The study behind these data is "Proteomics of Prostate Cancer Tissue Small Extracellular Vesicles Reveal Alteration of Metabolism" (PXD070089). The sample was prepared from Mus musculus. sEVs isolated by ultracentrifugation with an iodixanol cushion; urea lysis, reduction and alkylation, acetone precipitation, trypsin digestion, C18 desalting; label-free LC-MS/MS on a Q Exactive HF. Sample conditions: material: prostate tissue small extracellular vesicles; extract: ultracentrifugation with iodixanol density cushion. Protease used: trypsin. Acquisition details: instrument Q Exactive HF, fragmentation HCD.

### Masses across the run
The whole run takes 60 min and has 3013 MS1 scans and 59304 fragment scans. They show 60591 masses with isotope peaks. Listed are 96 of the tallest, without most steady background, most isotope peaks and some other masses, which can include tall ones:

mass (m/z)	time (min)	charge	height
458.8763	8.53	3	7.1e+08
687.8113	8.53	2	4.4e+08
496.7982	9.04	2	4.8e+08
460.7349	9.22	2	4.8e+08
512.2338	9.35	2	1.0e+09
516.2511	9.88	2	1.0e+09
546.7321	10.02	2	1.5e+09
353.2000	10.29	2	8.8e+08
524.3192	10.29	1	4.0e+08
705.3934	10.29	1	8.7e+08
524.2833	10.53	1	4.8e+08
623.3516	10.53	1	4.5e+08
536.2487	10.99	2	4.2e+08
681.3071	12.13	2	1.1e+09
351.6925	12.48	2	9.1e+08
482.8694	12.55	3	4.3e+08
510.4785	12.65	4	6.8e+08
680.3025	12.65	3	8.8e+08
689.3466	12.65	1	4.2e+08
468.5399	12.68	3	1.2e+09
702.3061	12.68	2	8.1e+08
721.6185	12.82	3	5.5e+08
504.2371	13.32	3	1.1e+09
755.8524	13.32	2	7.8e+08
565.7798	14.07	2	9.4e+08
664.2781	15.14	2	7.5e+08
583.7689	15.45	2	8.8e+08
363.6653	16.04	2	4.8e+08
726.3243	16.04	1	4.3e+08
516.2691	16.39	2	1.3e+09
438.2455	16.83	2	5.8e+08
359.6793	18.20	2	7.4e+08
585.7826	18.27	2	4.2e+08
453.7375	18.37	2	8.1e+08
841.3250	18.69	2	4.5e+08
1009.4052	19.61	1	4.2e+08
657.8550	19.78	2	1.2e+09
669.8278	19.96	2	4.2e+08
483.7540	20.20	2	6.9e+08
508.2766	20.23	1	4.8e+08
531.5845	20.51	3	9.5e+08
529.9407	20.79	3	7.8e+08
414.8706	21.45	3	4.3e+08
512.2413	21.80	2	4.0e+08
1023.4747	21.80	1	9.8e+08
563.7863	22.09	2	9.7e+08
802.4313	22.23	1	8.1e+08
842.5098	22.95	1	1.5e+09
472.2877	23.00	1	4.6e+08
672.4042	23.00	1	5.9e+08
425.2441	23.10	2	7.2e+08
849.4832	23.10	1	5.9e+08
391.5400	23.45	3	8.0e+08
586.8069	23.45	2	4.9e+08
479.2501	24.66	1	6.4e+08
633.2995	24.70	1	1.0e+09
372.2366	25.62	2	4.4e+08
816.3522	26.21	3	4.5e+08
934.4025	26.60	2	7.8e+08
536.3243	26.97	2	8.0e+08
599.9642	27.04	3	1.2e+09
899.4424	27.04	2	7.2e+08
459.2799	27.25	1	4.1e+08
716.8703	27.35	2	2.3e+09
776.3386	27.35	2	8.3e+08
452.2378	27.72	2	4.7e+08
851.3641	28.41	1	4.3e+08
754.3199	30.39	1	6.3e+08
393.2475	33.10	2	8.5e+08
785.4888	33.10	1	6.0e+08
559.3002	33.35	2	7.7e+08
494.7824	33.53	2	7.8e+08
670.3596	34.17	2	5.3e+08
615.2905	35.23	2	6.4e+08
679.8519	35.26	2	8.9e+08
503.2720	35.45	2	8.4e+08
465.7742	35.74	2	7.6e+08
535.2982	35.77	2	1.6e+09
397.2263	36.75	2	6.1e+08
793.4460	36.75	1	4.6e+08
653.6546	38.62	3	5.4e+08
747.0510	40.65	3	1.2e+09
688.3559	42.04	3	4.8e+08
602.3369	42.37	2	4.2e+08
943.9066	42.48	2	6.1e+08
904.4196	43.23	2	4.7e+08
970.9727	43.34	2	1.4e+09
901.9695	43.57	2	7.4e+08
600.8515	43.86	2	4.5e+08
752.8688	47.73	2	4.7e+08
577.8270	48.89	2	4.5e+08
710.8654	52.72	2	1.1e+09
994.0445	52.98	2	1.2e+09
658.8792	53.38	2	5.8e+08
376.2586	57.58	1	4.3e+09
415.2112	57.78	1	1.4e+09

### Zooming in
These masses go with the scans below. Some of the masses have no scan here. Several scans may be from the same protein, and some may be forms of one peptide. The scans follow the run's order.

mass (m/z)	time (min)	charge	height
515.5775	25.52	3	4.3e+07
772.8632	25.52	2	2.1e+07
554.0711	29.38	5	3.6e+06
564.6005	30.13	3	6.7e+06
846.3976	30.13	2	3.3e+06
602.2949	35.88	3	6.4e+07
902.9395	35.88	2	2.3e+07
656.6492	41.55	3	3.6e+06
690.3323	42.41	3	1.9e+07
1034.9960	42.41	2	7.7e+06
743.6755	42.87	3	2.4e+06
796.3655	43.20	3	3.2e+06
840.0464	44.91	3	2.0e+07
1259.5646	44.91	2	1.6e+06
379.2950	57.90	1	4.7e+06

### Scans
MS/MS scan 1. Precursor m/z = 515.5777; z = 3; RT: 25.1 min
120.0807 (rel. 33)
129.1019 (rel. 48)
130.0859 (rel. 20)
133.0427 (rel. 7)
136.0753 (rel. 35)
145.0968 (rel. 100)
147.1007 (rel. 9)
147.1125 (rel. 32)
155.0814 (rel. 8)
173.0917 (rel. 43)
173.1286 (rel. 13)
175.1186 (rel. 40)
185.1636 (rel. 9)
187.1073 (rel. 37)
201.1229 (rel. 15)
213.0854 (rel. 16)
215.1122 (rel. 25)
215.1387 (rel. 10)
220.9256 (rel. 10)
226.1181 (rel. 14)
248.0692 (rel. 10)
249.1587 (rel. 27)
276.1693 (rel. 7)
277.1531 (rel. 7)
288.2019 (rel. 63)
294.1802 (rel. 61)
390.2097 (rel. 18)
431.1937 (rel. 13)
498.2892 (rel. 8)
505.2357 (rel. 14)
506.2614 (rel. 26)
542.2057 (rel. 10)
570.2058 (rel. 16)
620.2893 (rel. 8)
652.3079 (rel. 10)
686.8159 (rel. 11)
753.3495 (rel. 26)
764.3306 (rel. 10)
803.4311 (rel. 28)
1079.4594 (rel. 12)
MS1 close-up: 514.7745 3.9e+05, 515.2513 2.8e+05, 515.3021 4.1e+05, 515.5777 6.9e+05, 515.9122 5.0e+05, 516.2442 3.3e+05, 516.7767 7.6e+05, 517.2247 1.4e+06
Call: TASC(cam)GQHPSLPDFK
ID confidence: 90%
Not ruled out: n/a
Fragment ions: 145.0968 [a2+], 294.1802 [y2+], 129.1019 [y1-H2O+], 173.0917 [b2+], 120.0807 [Imm-F], 147.1125 [y1+], 803.4311 [y7+], 506.2614 [y4+], 130.0859 [y1-NH3+], 213.0854 [internal PD], 201.1229 [internal SL], 173.1286 [internal SL-CO], 686.8159 [y12++], 248.0692 [internal SC(cam)], 155.0814 [b2-H2O+], 277.1531 [y2-NH3+], 276.1693 [y2-H2O+], 133.0427 [Imm-C(cam)]

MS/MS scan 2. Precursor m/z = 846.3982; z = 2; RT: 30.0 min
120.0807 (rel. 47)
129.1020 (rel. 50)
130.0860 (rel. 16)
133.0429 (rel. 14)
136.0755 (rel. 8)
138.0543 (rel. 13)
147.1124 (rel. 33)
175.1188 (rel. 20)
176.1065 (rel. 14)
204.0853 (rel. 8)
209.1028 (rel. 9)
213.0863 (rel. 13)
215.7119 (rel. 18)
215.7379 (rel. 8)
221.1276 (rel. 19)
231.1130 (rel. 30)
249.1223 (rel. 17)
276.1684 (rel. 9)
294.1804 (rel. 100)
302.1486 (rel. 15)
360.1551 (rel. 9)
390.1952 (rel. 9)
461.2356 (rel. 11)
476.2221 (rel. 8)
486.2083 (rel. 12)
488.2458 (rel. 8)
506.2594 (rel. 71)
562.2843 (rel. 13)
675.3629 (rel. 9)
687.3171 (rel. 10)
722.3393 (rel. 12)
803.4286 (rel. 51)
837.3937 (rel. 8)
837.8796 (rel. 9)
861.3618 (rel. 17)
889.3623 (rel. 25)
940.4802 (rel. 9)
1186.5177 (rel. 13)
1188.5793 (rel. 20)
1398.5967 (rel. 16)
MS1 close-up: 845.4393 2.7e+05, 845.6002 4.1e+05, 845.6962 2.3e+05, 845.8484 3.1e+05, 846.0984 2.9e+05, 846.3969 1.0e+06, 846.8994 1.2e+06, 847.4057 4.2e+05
Against scan 1, the neutral mass is about 147.07 Da heavier. Shared peaks include that scan's y1+, y2+, y4+ and y7+.
Call: FTASC(cam)GQHPSLPDFK
ID confidence: 90%
Not ruled out: n/a
Fragment ions: 294.1804 [y2+], 506.2594 [y4+], 803.4286 [y7+], 129.1020 [y1-H2O+], 120.0807 [Imm-F], 147.1124 [y1+], 231.1130 [b2-H2O+], 889.3623 [b8+], 221.1276 [a2+], 249.1223 [b2+], 861.3618 [a8+], 130.0860 [y1-NH3+], 1398.5967 [b13+], 302.1486 [b3-H2O+], 133.0429 [Imm-C(cam)], 213.0863 [internal PD], 1186.5177 [b11+], 722.3393 [y13++], 940.4802 [y8+], 276.1684 [y2-H2O+], 360.1551 [internal PDF], 837.8796 [prec-NH3++], 837.3937 [prec-H2O++], 488.2458 [y4-H2O+]

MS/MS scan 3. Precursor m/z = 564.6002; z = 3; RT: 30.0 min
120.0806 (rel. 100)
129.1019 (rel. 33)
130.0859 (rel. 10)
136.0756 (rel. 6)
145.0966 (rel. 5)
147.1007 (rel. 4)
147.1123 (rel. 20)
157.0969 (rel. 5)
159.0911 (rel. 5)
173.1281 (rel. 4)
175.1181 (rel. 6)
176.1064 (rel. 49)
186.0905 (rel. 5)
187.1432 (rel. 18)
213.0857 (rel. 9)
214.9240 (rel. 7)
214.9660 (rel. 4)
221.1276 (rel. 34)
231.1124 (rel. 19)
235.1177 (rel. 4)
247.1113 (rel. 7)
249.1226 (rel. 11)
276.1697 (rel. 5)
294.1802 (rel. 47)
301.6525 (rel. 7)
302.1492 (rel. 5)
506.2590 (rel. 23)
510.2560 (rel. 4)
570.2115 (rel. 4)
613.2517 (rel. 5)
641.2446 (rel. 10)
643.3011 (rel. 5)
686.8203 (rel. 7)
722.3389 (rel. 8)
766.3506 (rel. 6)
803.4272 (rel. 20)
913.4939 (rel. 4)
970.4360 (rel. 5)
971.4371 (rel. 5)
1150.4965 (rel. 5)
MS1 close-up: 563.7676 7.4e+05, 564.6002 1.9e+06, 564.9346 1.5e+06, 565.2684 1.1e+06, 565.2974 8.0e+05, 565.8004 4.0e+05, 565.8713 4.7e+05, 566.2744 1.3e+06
The same neutral mass as scan 2, in a different charge state and at about the same time. Recurring here: that scan's b2+, y1+, y2+, y4+, y7+ and y13++.
Call: FTASC(cam)GQHPSLPDFK
ID confidence: 99%
Not ruled out: n/a
Fragment ions: 120.0806 [Imm-F], 294.1802 [y2+], 221.1276 [a2+], 129.1019 [y1-H2O+], 506.2590 [y4+], 147.1123 [y1+], 803.4272 [y7+], 231.1124 [b2-H2O+], 249.1226 [b2+], 130.0859 [y1-NH3+], 213.0857 [internal PD], 722.3389 [y13++], 686.8203 [y12++], 276.1697 [y2-H2O+], 643.3011 [y11++], 302.1492 [b3-H2O+], 235.1177 [internal HP], 510.2560 [internal PSLPD]

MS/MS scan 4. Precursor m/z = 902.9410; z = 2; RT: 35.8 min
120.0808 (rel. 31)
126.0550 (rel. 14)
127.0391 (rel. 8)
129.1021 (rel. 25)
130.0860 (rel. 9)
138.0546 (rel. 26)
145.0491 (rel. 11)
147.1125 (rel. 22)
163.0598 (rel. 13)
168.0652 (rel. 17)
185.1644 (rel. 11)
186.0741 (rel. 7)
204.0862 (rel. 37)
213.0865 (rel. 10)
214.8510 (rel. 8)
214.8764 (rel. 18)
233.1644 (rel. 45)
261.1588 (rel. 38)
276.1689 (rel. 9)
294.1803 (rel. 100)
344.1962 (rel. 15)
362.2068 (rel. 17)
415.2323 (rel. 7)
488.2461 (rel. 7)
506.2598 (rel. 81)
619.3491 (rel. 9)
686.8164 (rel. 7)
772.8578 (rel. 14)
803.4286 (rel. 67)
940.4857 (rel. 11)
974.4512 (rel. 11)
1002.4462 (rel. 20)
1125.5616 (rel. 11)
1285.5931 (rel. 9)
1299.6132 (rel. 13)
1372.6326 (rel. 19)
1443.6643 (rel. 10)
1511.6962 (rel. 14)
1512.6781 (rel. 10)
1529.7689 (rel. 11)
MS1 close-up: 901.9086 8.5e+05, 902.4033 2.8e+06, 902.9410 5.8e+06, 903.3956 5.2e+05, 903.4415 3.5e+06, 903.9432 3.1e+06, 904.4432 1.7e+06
Relative to scan 2, the neutral mass is about 113.09 Da heavier. Shared peaks include that scan's y1+, y2+, y4+, y7+ and y8+. Shifted by that mass: scan 2's b2+ to 362.2068 (b3+ here), b8+ to 1002.4462 (b9+ here), b11+ to 1299.6132 (b12+ here), b13+ to 1511.6962 (b14+ here).
Call: LFTASC(cam)GQHPSLPDFK
ID confidence: 99%
Not ruled out: n/a
Fragment ions: 294.1803 [y2+], 506.2598 [y4+], 803.4286 [y7+], 233.1644 [a2+], 261.1588 [b2+], 120.0808 [Imm-F], 129.1021 [y1-H2O+], 147.1125 [y1+], 1002.4462 [b9+], 1372.6326 [y12+], 362.2068 [b3+], 344.1962 [b3-H2O+], 772.8578 [y14++], 1511.6962 [b14+], 1299.6132 [b12+], 974.4512 [a9+], 1125.5616 [y10+], 940.4857 [y8+], 1443.6643 [y13+], 213.0865 [internal PD], 276.1689 [y2-H2O+], 619.3491 [y5+], 1285.5931 [y11+], 130.0860 [y1-NH3+], 415.2323 [b4-H2O+], 686.8164 [y12++], 488.2461 [y4-H2O+]

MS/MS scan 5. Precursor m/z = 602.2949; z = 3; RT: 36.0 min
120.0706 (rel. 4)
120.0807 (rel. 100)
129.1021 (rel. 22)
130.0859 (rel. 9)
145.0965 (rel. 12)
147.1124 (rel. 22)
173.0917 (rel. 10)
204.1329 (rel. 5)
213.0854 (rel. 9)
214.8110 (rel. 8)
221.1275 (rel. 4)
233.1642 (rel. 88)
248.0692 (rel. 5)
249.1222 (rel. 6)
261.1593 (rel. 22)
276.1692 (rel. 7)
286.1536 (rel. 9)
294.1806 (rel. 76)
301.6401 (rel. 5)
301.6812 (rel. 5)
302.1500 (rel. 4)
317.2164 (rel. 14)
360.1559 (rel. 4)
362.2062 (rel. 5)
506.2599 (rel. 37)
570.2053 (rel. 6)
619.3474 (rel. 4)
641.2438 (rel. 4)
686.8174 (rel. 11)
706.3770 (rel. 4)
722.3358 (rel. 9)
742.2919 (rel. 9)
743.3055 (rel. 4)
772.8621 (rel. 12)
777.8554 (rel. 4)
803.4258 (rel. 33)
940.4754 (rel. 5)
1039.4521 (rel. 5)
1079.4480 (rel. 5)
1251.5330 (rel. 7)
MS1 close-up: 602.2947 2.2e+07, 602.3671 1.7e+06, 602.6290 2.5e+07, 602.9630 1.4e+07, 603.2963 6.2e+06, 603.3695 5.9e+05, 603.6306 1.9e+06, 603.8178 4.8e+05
The same neutral mass as scan 4, in a different charge state and at about the same time. The peaks in common include that scan's b3+, y1+, y2+, y4+, y5+, y7+, y12++ and y14++.
Call: LFTASC(cam)GQHPSLPDFK
ID confidence: 99%
Not ruled out: n/a
Fragment ions: 120.0807 [Imm-F], 233.1642 [a2+], 294.1806 [y2+], 506.2599 [y4+], 803.4258 [y7+], 129.1021 [y1-H2O+], 147.1124 [y1+], 261.1593 [b2+], 772.8621 [y14++], 145.0965 [internal TA-CO], 686.8174 [y12++], 173.0917 [internal TA], 130.0859 [y1-NH3+], 722.3358 [y13++], 213.0854 [internal PD], 276.1692 [y2-H2O+], 249.1222 [internal FT], 248.0692 [internal SC(cam)], 362.2062 [b3+], 619.3474 [y5+], 360.1559 [internal PDF], 221.1275 [internal FT-CO], 706.3770 [y6+]

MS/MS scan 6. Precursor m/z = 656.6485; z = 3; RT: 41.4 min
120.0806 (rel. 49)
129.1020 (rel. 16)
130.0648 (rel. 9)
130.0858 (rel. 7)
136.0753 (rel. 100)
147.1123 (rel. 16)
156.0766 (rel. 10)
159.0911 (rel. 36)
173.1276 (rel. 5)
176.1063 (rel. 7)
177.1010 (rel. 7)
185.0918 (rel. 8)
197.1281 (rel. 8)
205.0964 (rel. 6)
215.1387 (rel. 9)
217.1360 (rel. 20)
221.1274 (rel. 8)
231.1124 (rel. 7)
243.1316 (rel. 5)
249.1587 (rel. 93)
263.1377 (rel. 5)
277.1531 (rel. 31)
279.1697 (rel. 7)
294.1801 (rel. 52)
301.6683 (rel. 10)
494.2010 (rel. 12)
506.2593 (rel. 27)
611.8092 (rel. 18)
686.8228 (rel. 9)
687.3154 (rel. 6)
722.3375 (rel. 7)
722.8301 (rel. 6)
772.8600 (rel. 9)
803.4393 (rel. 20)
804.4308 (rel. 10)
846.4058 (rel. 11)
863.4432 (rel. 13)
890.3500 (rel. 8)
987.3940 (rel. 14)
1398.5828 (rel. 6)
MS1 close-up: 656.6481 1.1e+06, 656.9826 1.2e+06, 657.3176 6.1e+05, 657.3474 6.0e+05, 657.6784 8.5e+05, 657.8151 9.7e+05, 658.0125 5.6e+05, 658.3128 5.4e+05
Against scan 4, the neutral mass is about 163.06 Da heavier. Recurring here: that scan's y1+, y2+, y4+, y12++ and y14++.
Call: YLFTASC(cam)GQHPSLPDFK
ID confidence: 99%
Not ruled out: n/a
Fragment ions: 136.0753 [Imm-Y], 249.1587 [a2+], 294.1801 [y2+], 120.0806 [Imm-F], 277.1531 [b2+], 506.2593 [y4+], 147.1123 [y1+], 129.1020 [y1-H2O+], 686.8228 [y12++], 772.8600 [y14++], 185.0918 [internal PS], 722.3375 [y13++], 130.0858 [y1-NH3+], 722.8301 [b13-H2O++]

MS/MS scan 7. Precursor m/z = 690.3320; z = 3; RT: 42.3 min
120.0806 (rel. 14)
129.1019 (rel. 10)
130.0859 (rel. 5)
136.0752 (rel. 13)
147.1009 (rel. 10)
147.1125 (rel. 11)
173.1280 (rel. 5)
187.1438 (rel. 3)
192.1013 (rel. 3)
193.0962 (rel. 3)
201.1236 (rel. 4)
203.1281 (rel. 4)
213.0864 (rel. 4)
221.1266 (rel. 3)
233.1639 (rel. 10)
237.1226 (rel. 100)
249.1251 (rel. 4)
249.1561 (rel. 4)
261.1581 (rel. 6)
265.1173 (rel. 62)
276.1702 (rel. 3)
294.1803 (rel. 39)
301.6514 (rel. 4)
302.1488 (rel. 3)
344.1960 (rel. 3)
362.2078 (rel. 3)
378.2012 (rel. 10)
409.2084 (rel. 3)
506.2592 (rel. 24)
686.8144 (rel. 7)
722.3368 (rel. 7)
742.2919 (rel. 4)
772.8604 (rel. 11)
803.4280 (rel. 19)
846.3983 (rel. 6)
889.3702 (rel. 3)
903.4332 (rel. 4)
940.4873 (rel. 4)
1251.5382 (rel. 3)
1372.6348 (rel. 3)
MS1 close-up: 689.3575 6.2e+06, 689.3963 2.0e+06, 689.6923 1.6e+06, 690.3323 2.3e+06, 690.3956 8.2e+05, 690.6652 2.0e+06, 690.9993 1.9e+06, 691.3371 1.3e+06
Relative to scan 6, the neutral mass is about 101.05 Da heavier. Recurring here: scan 6's y1+, y2+, y4+, y12++, y13++ and y14++. Shifted by that mass: that scan's b2+ to 378.2012 (b3+ here).
Call: TYLFTASC(cam)GQHPSLPDFK
ID confidence: 99%
Not ruled out: n/a
Fragment ions: 237.1226 [a2+], 265.1173 [b2+], 294.1803 [y2+], 506.2592 [y4+], 803.4280 [y7+], 120.0806 [Imm-F], 136.0752 [Imm-Y], 147.1125 [y1+], 772.8604 [y14++], 378.2012 [b3+], 129.1019 [y1-H2O+], 233.1639 [internal LF-CO], 686.8144 [y12++], 722.3368 [y13++], 846.3983 [y15++], 261.1581 [internal LF], 173.1280 [internal SL-CO], 130.0859 [y1-NH3+], 940.4873 [y8+], 213.0864 [internal PD], 201.1236 [internal SL], 249.1251 [internal FT], 362.2078 [internal LFT], 344.1960 [internal LFT-H2O], 1372.6348 [y12+], 409.2084 [y3+], 276.1702 [y2-H2O+], 221.1266 [internal FT-CO]

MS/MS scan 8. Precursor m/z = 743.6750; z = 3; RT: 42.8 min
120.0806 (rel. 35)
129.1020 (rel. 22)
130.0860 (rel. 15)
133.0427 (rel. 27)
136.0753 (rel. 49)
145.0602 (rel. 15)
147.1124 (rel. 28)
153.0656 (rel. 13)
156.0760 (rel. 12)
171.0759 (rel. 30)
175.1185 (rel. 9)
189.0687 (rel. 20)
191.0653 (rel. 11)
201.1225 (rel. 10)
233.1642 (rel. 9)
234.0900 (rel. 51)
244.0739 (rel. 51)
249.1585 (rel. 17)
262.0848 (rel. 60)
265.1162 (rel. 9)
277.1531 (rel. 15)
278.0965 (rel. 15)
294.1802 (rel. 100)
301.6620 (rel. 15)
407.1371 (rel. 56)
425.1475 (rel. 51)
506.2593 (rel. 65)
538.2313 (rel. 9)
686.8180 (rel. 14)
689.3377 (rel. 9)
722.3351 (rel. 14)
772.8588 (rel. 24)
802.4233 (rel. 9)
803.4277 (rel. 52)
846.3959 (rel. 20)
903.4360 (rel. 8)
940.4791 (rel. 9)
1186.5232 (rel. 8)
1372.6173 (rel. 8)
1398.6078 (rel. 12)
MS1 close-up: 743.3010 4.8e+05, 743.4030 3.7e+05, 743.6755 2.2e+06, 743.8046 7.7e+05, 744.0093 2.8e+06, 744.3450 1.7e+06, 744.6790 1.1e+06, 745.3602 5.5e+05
Compared with scan 7, the neutral mass is about 160.03 Da heavier. Shared peaks include that scan's y4+, y7+, y8+, y12+, y12++, y13++, y14++ and y15++. Shifted by that mass: that scan's b2+ to 425.1475 (b3+ here), b3+ to 538.2313 (b4+ here).
Call: C(cam)TYLFTASC(cam)GQHPSLPDFK
ID confidence: 99%
Not ruled out: n/a
Fragment ions: 294.1802 [y2+], 506.2593 [y4+], 262.0848 [b2+], 407.1371 [b3-H2O+], 803.4277 [y7+], 234.0900 [a2+], 425.1475 [b3+], 244.0739 [b2-H2O+], 136.0753 [Imm-Y], 120.0806 [Imm-F], 147.1124 [y1+], 133.0427 [a1+], 772.8588 [y14++], 129.1020 [y1-H2O+], 846.3959 [y15++], 277.1531 [y2-NH3+], 301.6620 [y5-NH3++], 130.0860 [y1-NH3+], 686.8180 [y12++], 722.3351 [y13++], 201.1225 [internal SL], 940.4791 [y8+], 265.1162 [internal TY], 538.2313 [b4+], 1372.6173 [y12+]

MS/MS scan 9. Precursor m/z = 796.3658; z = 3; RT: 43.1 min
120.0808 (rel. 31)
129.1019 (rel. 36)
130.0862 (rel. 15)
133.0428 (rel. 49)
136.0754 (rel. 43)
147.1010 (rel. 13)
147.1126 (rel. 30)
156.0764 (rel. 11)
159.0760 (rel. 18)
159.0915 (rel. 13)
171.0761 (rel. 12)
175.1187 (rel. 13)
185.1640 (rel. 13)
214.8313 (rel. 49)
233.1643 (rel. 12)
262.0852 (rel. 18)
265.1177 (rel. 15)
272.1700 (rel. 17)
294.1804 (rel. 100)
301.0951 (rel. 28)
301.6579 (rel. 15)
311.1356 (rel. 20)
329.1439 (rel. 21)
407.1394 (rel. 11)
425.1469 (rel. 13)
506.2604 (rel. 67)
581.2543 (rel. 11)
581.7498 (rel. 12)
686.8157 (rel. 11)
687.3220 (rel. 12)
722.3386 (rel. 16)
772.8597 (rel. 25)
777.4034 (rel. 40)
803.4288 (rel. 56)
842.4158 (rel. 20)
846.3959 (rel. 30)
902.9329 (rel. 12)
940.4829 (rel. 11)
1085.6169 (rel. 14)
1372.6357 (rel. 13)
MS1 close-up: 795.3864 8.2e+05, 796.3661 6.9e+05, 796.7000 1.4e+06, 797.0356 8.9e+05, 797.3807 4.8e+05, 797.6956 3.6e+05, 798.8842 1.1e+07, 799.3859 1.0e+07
Relative to scan 8, the neutral mass is about 158.07 Da heavier. The peaks in common include scan 8's y4+, y7+, y8+, y12+, y12++, y13++, y14++ and y15++.
Call: GTC(cam)TYLFTASC(cam)GQHPSLPDFK
ID confidence: 99%
Not ruled out: n/a
Fragment ions: 294.1804 [y2+], 506.2604 [y4+], 803.4288 [y7+], 133.0428 [Imm-C(cam)], 136.0754 [Imm-Y], 129.1019 [y1-H2O+], 120.0808 [Imm-F], 846.3959 [y15++], 147.1126 [y1+], 301.0951 [b3-H2O+], 772.8597 [y14++], 262.0852 [internal TC(cam)], 159.0760 [b2+], 722.3386 [y13++], 265.1177 [internal TY], 301.6579 [y5-NH3++], 130.0862 [y1-NH3+], 425.1469 [internal C(cam)TY], 1372.6357 [y12+], 687.3220 [y12++ isotope], 902.9329 [y16++], 940.4829 [y8+], 686.8157 [y12++], 407.1394 [internal C(cam)TY-H2O]

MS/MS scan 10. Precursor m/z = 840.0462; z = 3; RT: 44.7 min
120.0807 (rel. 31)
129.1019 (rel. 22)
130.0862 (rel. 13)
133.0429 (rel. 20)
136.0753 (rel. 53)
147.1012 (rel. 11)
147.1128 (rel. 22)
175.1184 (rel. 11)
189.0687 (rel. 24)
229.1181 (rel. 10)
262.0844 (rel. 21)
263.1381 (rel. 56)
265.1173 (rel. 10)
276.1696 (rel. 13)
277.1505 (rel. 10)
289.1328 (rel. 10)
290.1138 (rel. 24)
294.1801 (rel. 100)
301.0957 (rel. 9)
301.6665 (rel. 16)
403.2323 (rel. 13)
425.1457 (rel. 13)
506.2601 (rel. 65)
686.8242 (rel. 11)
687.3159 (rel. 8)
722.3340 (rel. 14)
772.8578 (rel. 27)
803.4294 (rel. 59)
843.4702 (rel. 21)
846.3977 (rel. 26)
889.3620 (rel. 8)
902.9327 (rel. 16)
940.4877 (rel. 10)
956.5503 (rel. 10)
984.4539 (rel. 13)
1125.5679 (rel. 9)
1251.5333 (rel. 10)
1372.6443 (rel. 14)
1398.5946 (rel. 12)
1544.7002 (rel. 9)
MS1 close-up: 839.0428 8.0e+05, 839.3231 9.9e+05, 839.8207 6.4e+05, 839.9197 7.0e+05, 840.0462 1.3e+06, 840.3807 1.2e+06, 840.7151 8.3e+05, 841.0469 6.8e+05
Compared with scan 9, this peptide measures about 131.04 Da heavier. Recurring here: scan 9's y7+, y8+, y12+, y12++, y13++, y14++, y15++ and y16++. Shifted by that mass: scan 9's b2+ to 290.1138 (b3+ here).
Call: MGTC(cam)TYLFTASC(cam)GQHPSLPDFK
ID confidence: 99%
Not ruled out: n/a
Fragment ions: 294.1801 [y2+], 506.2601 [y4+], 803.4294 [y7+], 136.0753 [Imm-Y], 120.0807 [Imm-F], 772.8578 [y14++], 846.3977 [y15++], 290.1138 [b3+], 189.0687 [b2+], 129.1019 [y1-H2O+], 147.1128 [y1+], 262.0844 [internal TC(cam)], 133.0429 [Imm-C(cam)], 902.9327 [y16++], 301.6665 [y5-NH3++], 1372.6443 [y12+], 722.3340 [y13++], 425.1457 [internal C(cam)TY], 984.4539 [y17++], 276.1696 [y2-H2O+], 130.0862 [y1-NH3+], 686.8242 [y12++], 940.4877 [y8+], 277.1505 [y2-NH3+], 265.1173 [internal TY], 1544.7002 [y14+], 1125.5679 [y10+]

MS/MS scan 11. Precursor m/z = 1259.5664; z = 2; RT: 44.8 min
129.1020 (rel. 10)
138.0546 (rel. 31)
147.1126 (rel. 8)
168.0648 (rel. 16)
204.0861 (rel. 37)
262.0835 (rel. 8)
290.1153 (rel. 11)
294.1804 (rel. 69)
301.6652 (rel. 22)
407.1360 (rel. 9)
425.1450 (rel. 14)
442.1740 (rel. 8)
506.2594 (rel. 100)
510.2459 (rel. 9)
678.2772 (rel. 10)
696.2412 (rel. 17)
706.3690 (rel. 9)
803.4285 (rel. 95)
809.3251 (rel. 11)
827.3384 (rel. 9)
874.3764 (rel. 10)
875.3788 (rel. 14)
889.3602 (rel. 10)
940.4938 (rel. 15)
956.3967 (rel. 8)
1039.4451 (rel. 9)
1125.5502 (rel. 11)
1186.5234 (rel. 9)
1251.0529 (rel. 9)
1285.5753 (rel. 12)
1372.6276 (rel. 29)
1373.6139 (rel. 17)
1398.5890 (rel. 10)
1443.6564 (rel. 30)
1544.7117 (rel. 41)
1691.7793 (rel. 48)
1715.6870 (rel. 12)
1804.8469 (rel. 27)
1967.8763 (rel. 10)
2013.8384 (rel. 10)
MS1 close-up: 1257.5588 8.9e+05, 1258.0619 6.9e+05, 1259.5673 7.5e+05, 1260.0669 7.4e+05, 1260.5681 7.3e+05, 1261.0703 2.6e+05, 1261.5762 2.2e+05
Same neutral mass as scan 10, at another charge and at about the same time. Shared peaks include that scan's y1+, y2+, y4+, y7+, y8+, y10+, y12+ and y14+.
Call: MGTC(cam)TYLFTASC(cam)GQHPSLPDFK
ID confidence: 99%
Not ruled out: n/a
Fragment ions: 506.2594 [y4+], 803.4285 [y7+], 294.1804 [y2+], 1691.7793 [y15+], 1544.7117 [y14+], 1443.6564 [y13+], 1372.6276 [y12+], 1804.8469 [y16+], 696.2412 [b6-H2O+], 940.4938 [y8+], 425.1450 [internal C(cam)TY], 1715.6870 [b15+], 809.3251 [b7-H2O+], 1125.5502 [y10+], 290.1153 [b3+], 129.1020 [y1-H2O+], 1251.0529 [prec-NH3++], 1186.5234 [b21++], 407.1360 [internal C(cam)TY-H2O], 827.3384 [b7+], 706.3690 [y6+], 262.0835 [internal TC(cam)], 147.1126 [y1+], 956.3967 [b8-H2O+]

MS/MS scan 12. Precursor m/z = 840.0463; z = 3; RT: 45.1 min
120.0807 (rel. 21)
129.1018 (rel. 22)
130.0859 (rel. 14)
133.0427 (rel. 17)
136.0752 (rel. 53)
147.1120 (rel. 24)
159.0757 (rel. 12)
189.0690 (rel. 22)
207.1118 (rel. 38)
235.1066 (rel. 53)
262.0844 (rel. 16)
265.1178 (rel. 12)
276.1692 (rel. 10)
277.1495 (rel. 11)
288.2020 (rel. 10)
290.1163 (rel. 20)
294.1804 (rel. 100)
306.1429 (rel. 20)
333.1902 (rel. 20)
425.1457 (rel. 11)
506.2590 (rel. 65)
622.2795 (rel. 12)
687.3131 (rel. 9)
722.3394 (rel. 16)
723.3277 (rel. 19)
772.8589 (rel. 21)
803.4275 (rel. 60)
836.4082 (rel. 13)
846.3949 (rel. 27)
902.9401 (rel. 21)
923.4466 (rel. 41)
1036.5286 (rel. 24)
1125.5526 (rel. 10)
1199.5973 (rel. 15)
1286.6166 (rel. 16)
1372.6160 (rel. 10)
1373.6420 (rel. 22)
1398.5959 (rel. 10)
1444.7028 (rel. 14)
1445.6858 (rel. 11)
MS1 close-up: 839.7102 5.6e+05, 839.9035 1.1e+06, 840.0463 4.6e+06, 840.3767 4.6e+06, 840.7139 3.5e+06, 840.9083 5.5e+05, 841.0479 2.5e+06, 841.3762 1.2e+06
Same precursor as scan 10 and at about the same time. Shared peaks include scan 10's y2+, y4+, y7+, y12+, y13++, y14++, y15++ and y16++.
Call: MGTC(cam)TYLFTASC(cam)GQHPSLPDFK
ID confidence: 99%
Not ruled out: n/a
Fragment ions: 294.1804 [y2+], 506.2590 [y4+], 803.4275 [y7+], 136.0752 [Imm-Y], 846.3949 [y15++], 147.1120 [y1+], 189.0690 [b2+], 129.1018 [y1-H2O+], 902.9401 [y16++], 772.8589 [y14++], 120.0807 [Imm-F], 290.1163 [b3+], 133.0427 [Imm-C(cam)], 262.0844 [internal TC(cam)], 722.3394 [y13++], 130.0859 [y1-NH3+], 265.1178 [internal TY], 159.0757 [internal GT], 425.1457 [internal C(cam)TY], 276.1692 [y2-H2O+], 1372.6160 [y12+]

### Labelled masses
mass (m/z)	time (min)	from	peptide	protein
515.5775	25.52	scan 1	TASC(cam)GQHPSLPDFK	Fcgbpl1
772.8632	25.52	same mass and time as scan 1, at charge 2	TASC(cam)GQHPSLPDFK	Fcgbpl1
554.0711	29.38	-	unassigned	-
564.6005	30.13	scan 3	FTASC(cam)GQHPSLPDFK	Fcgbpl1
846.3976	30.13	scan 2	FTASC(cam)GQHPSLPDFK	Fcgbpl1
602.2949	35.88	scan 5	LFTASC(cam)GQHPSLPDFK	Fcgbpl1
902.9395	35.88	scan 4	LFTASC(cam)GQHPSLPDFK	Fcgbpl1
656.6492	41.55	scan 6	YLFTASC(cam)GQHPSLPDFK	Fcgbpl1
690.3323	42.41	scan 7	TYLFTASC(cam)GQHPSLPDFK	Fcgbpl1
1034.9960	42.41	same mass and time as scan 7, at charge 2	TYLFTASC(cam)GQHPSLPDFK	Fcgbpl1
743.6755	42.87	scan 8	C(cam)TYLFTASC(cam)GQHPSLPDFK	Fcgbpl1
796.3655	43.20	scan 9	GTC(cam)TYLFTASC(cam)GQHPSLPDFK	Fcgbpl1
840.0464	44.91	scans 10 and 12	MGTC(cam)TYLFTASC(cam)GQHPSLPDFK	Fcgbpl1
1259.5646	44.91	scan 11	MGTC(cam)TYLFTASC(cam)GQHPSLPDFK	Fcgbpl1
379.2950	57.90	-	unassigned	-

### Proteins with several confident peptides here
- Scans 1, 2, 3, 4, 5, 6, 7, 8, 9, 10, 11 and 12: 8 peptides of Mucin-2 (Fcgbpl1, E9PVG8). These scans cover residues 467-488 of its 2581 residues.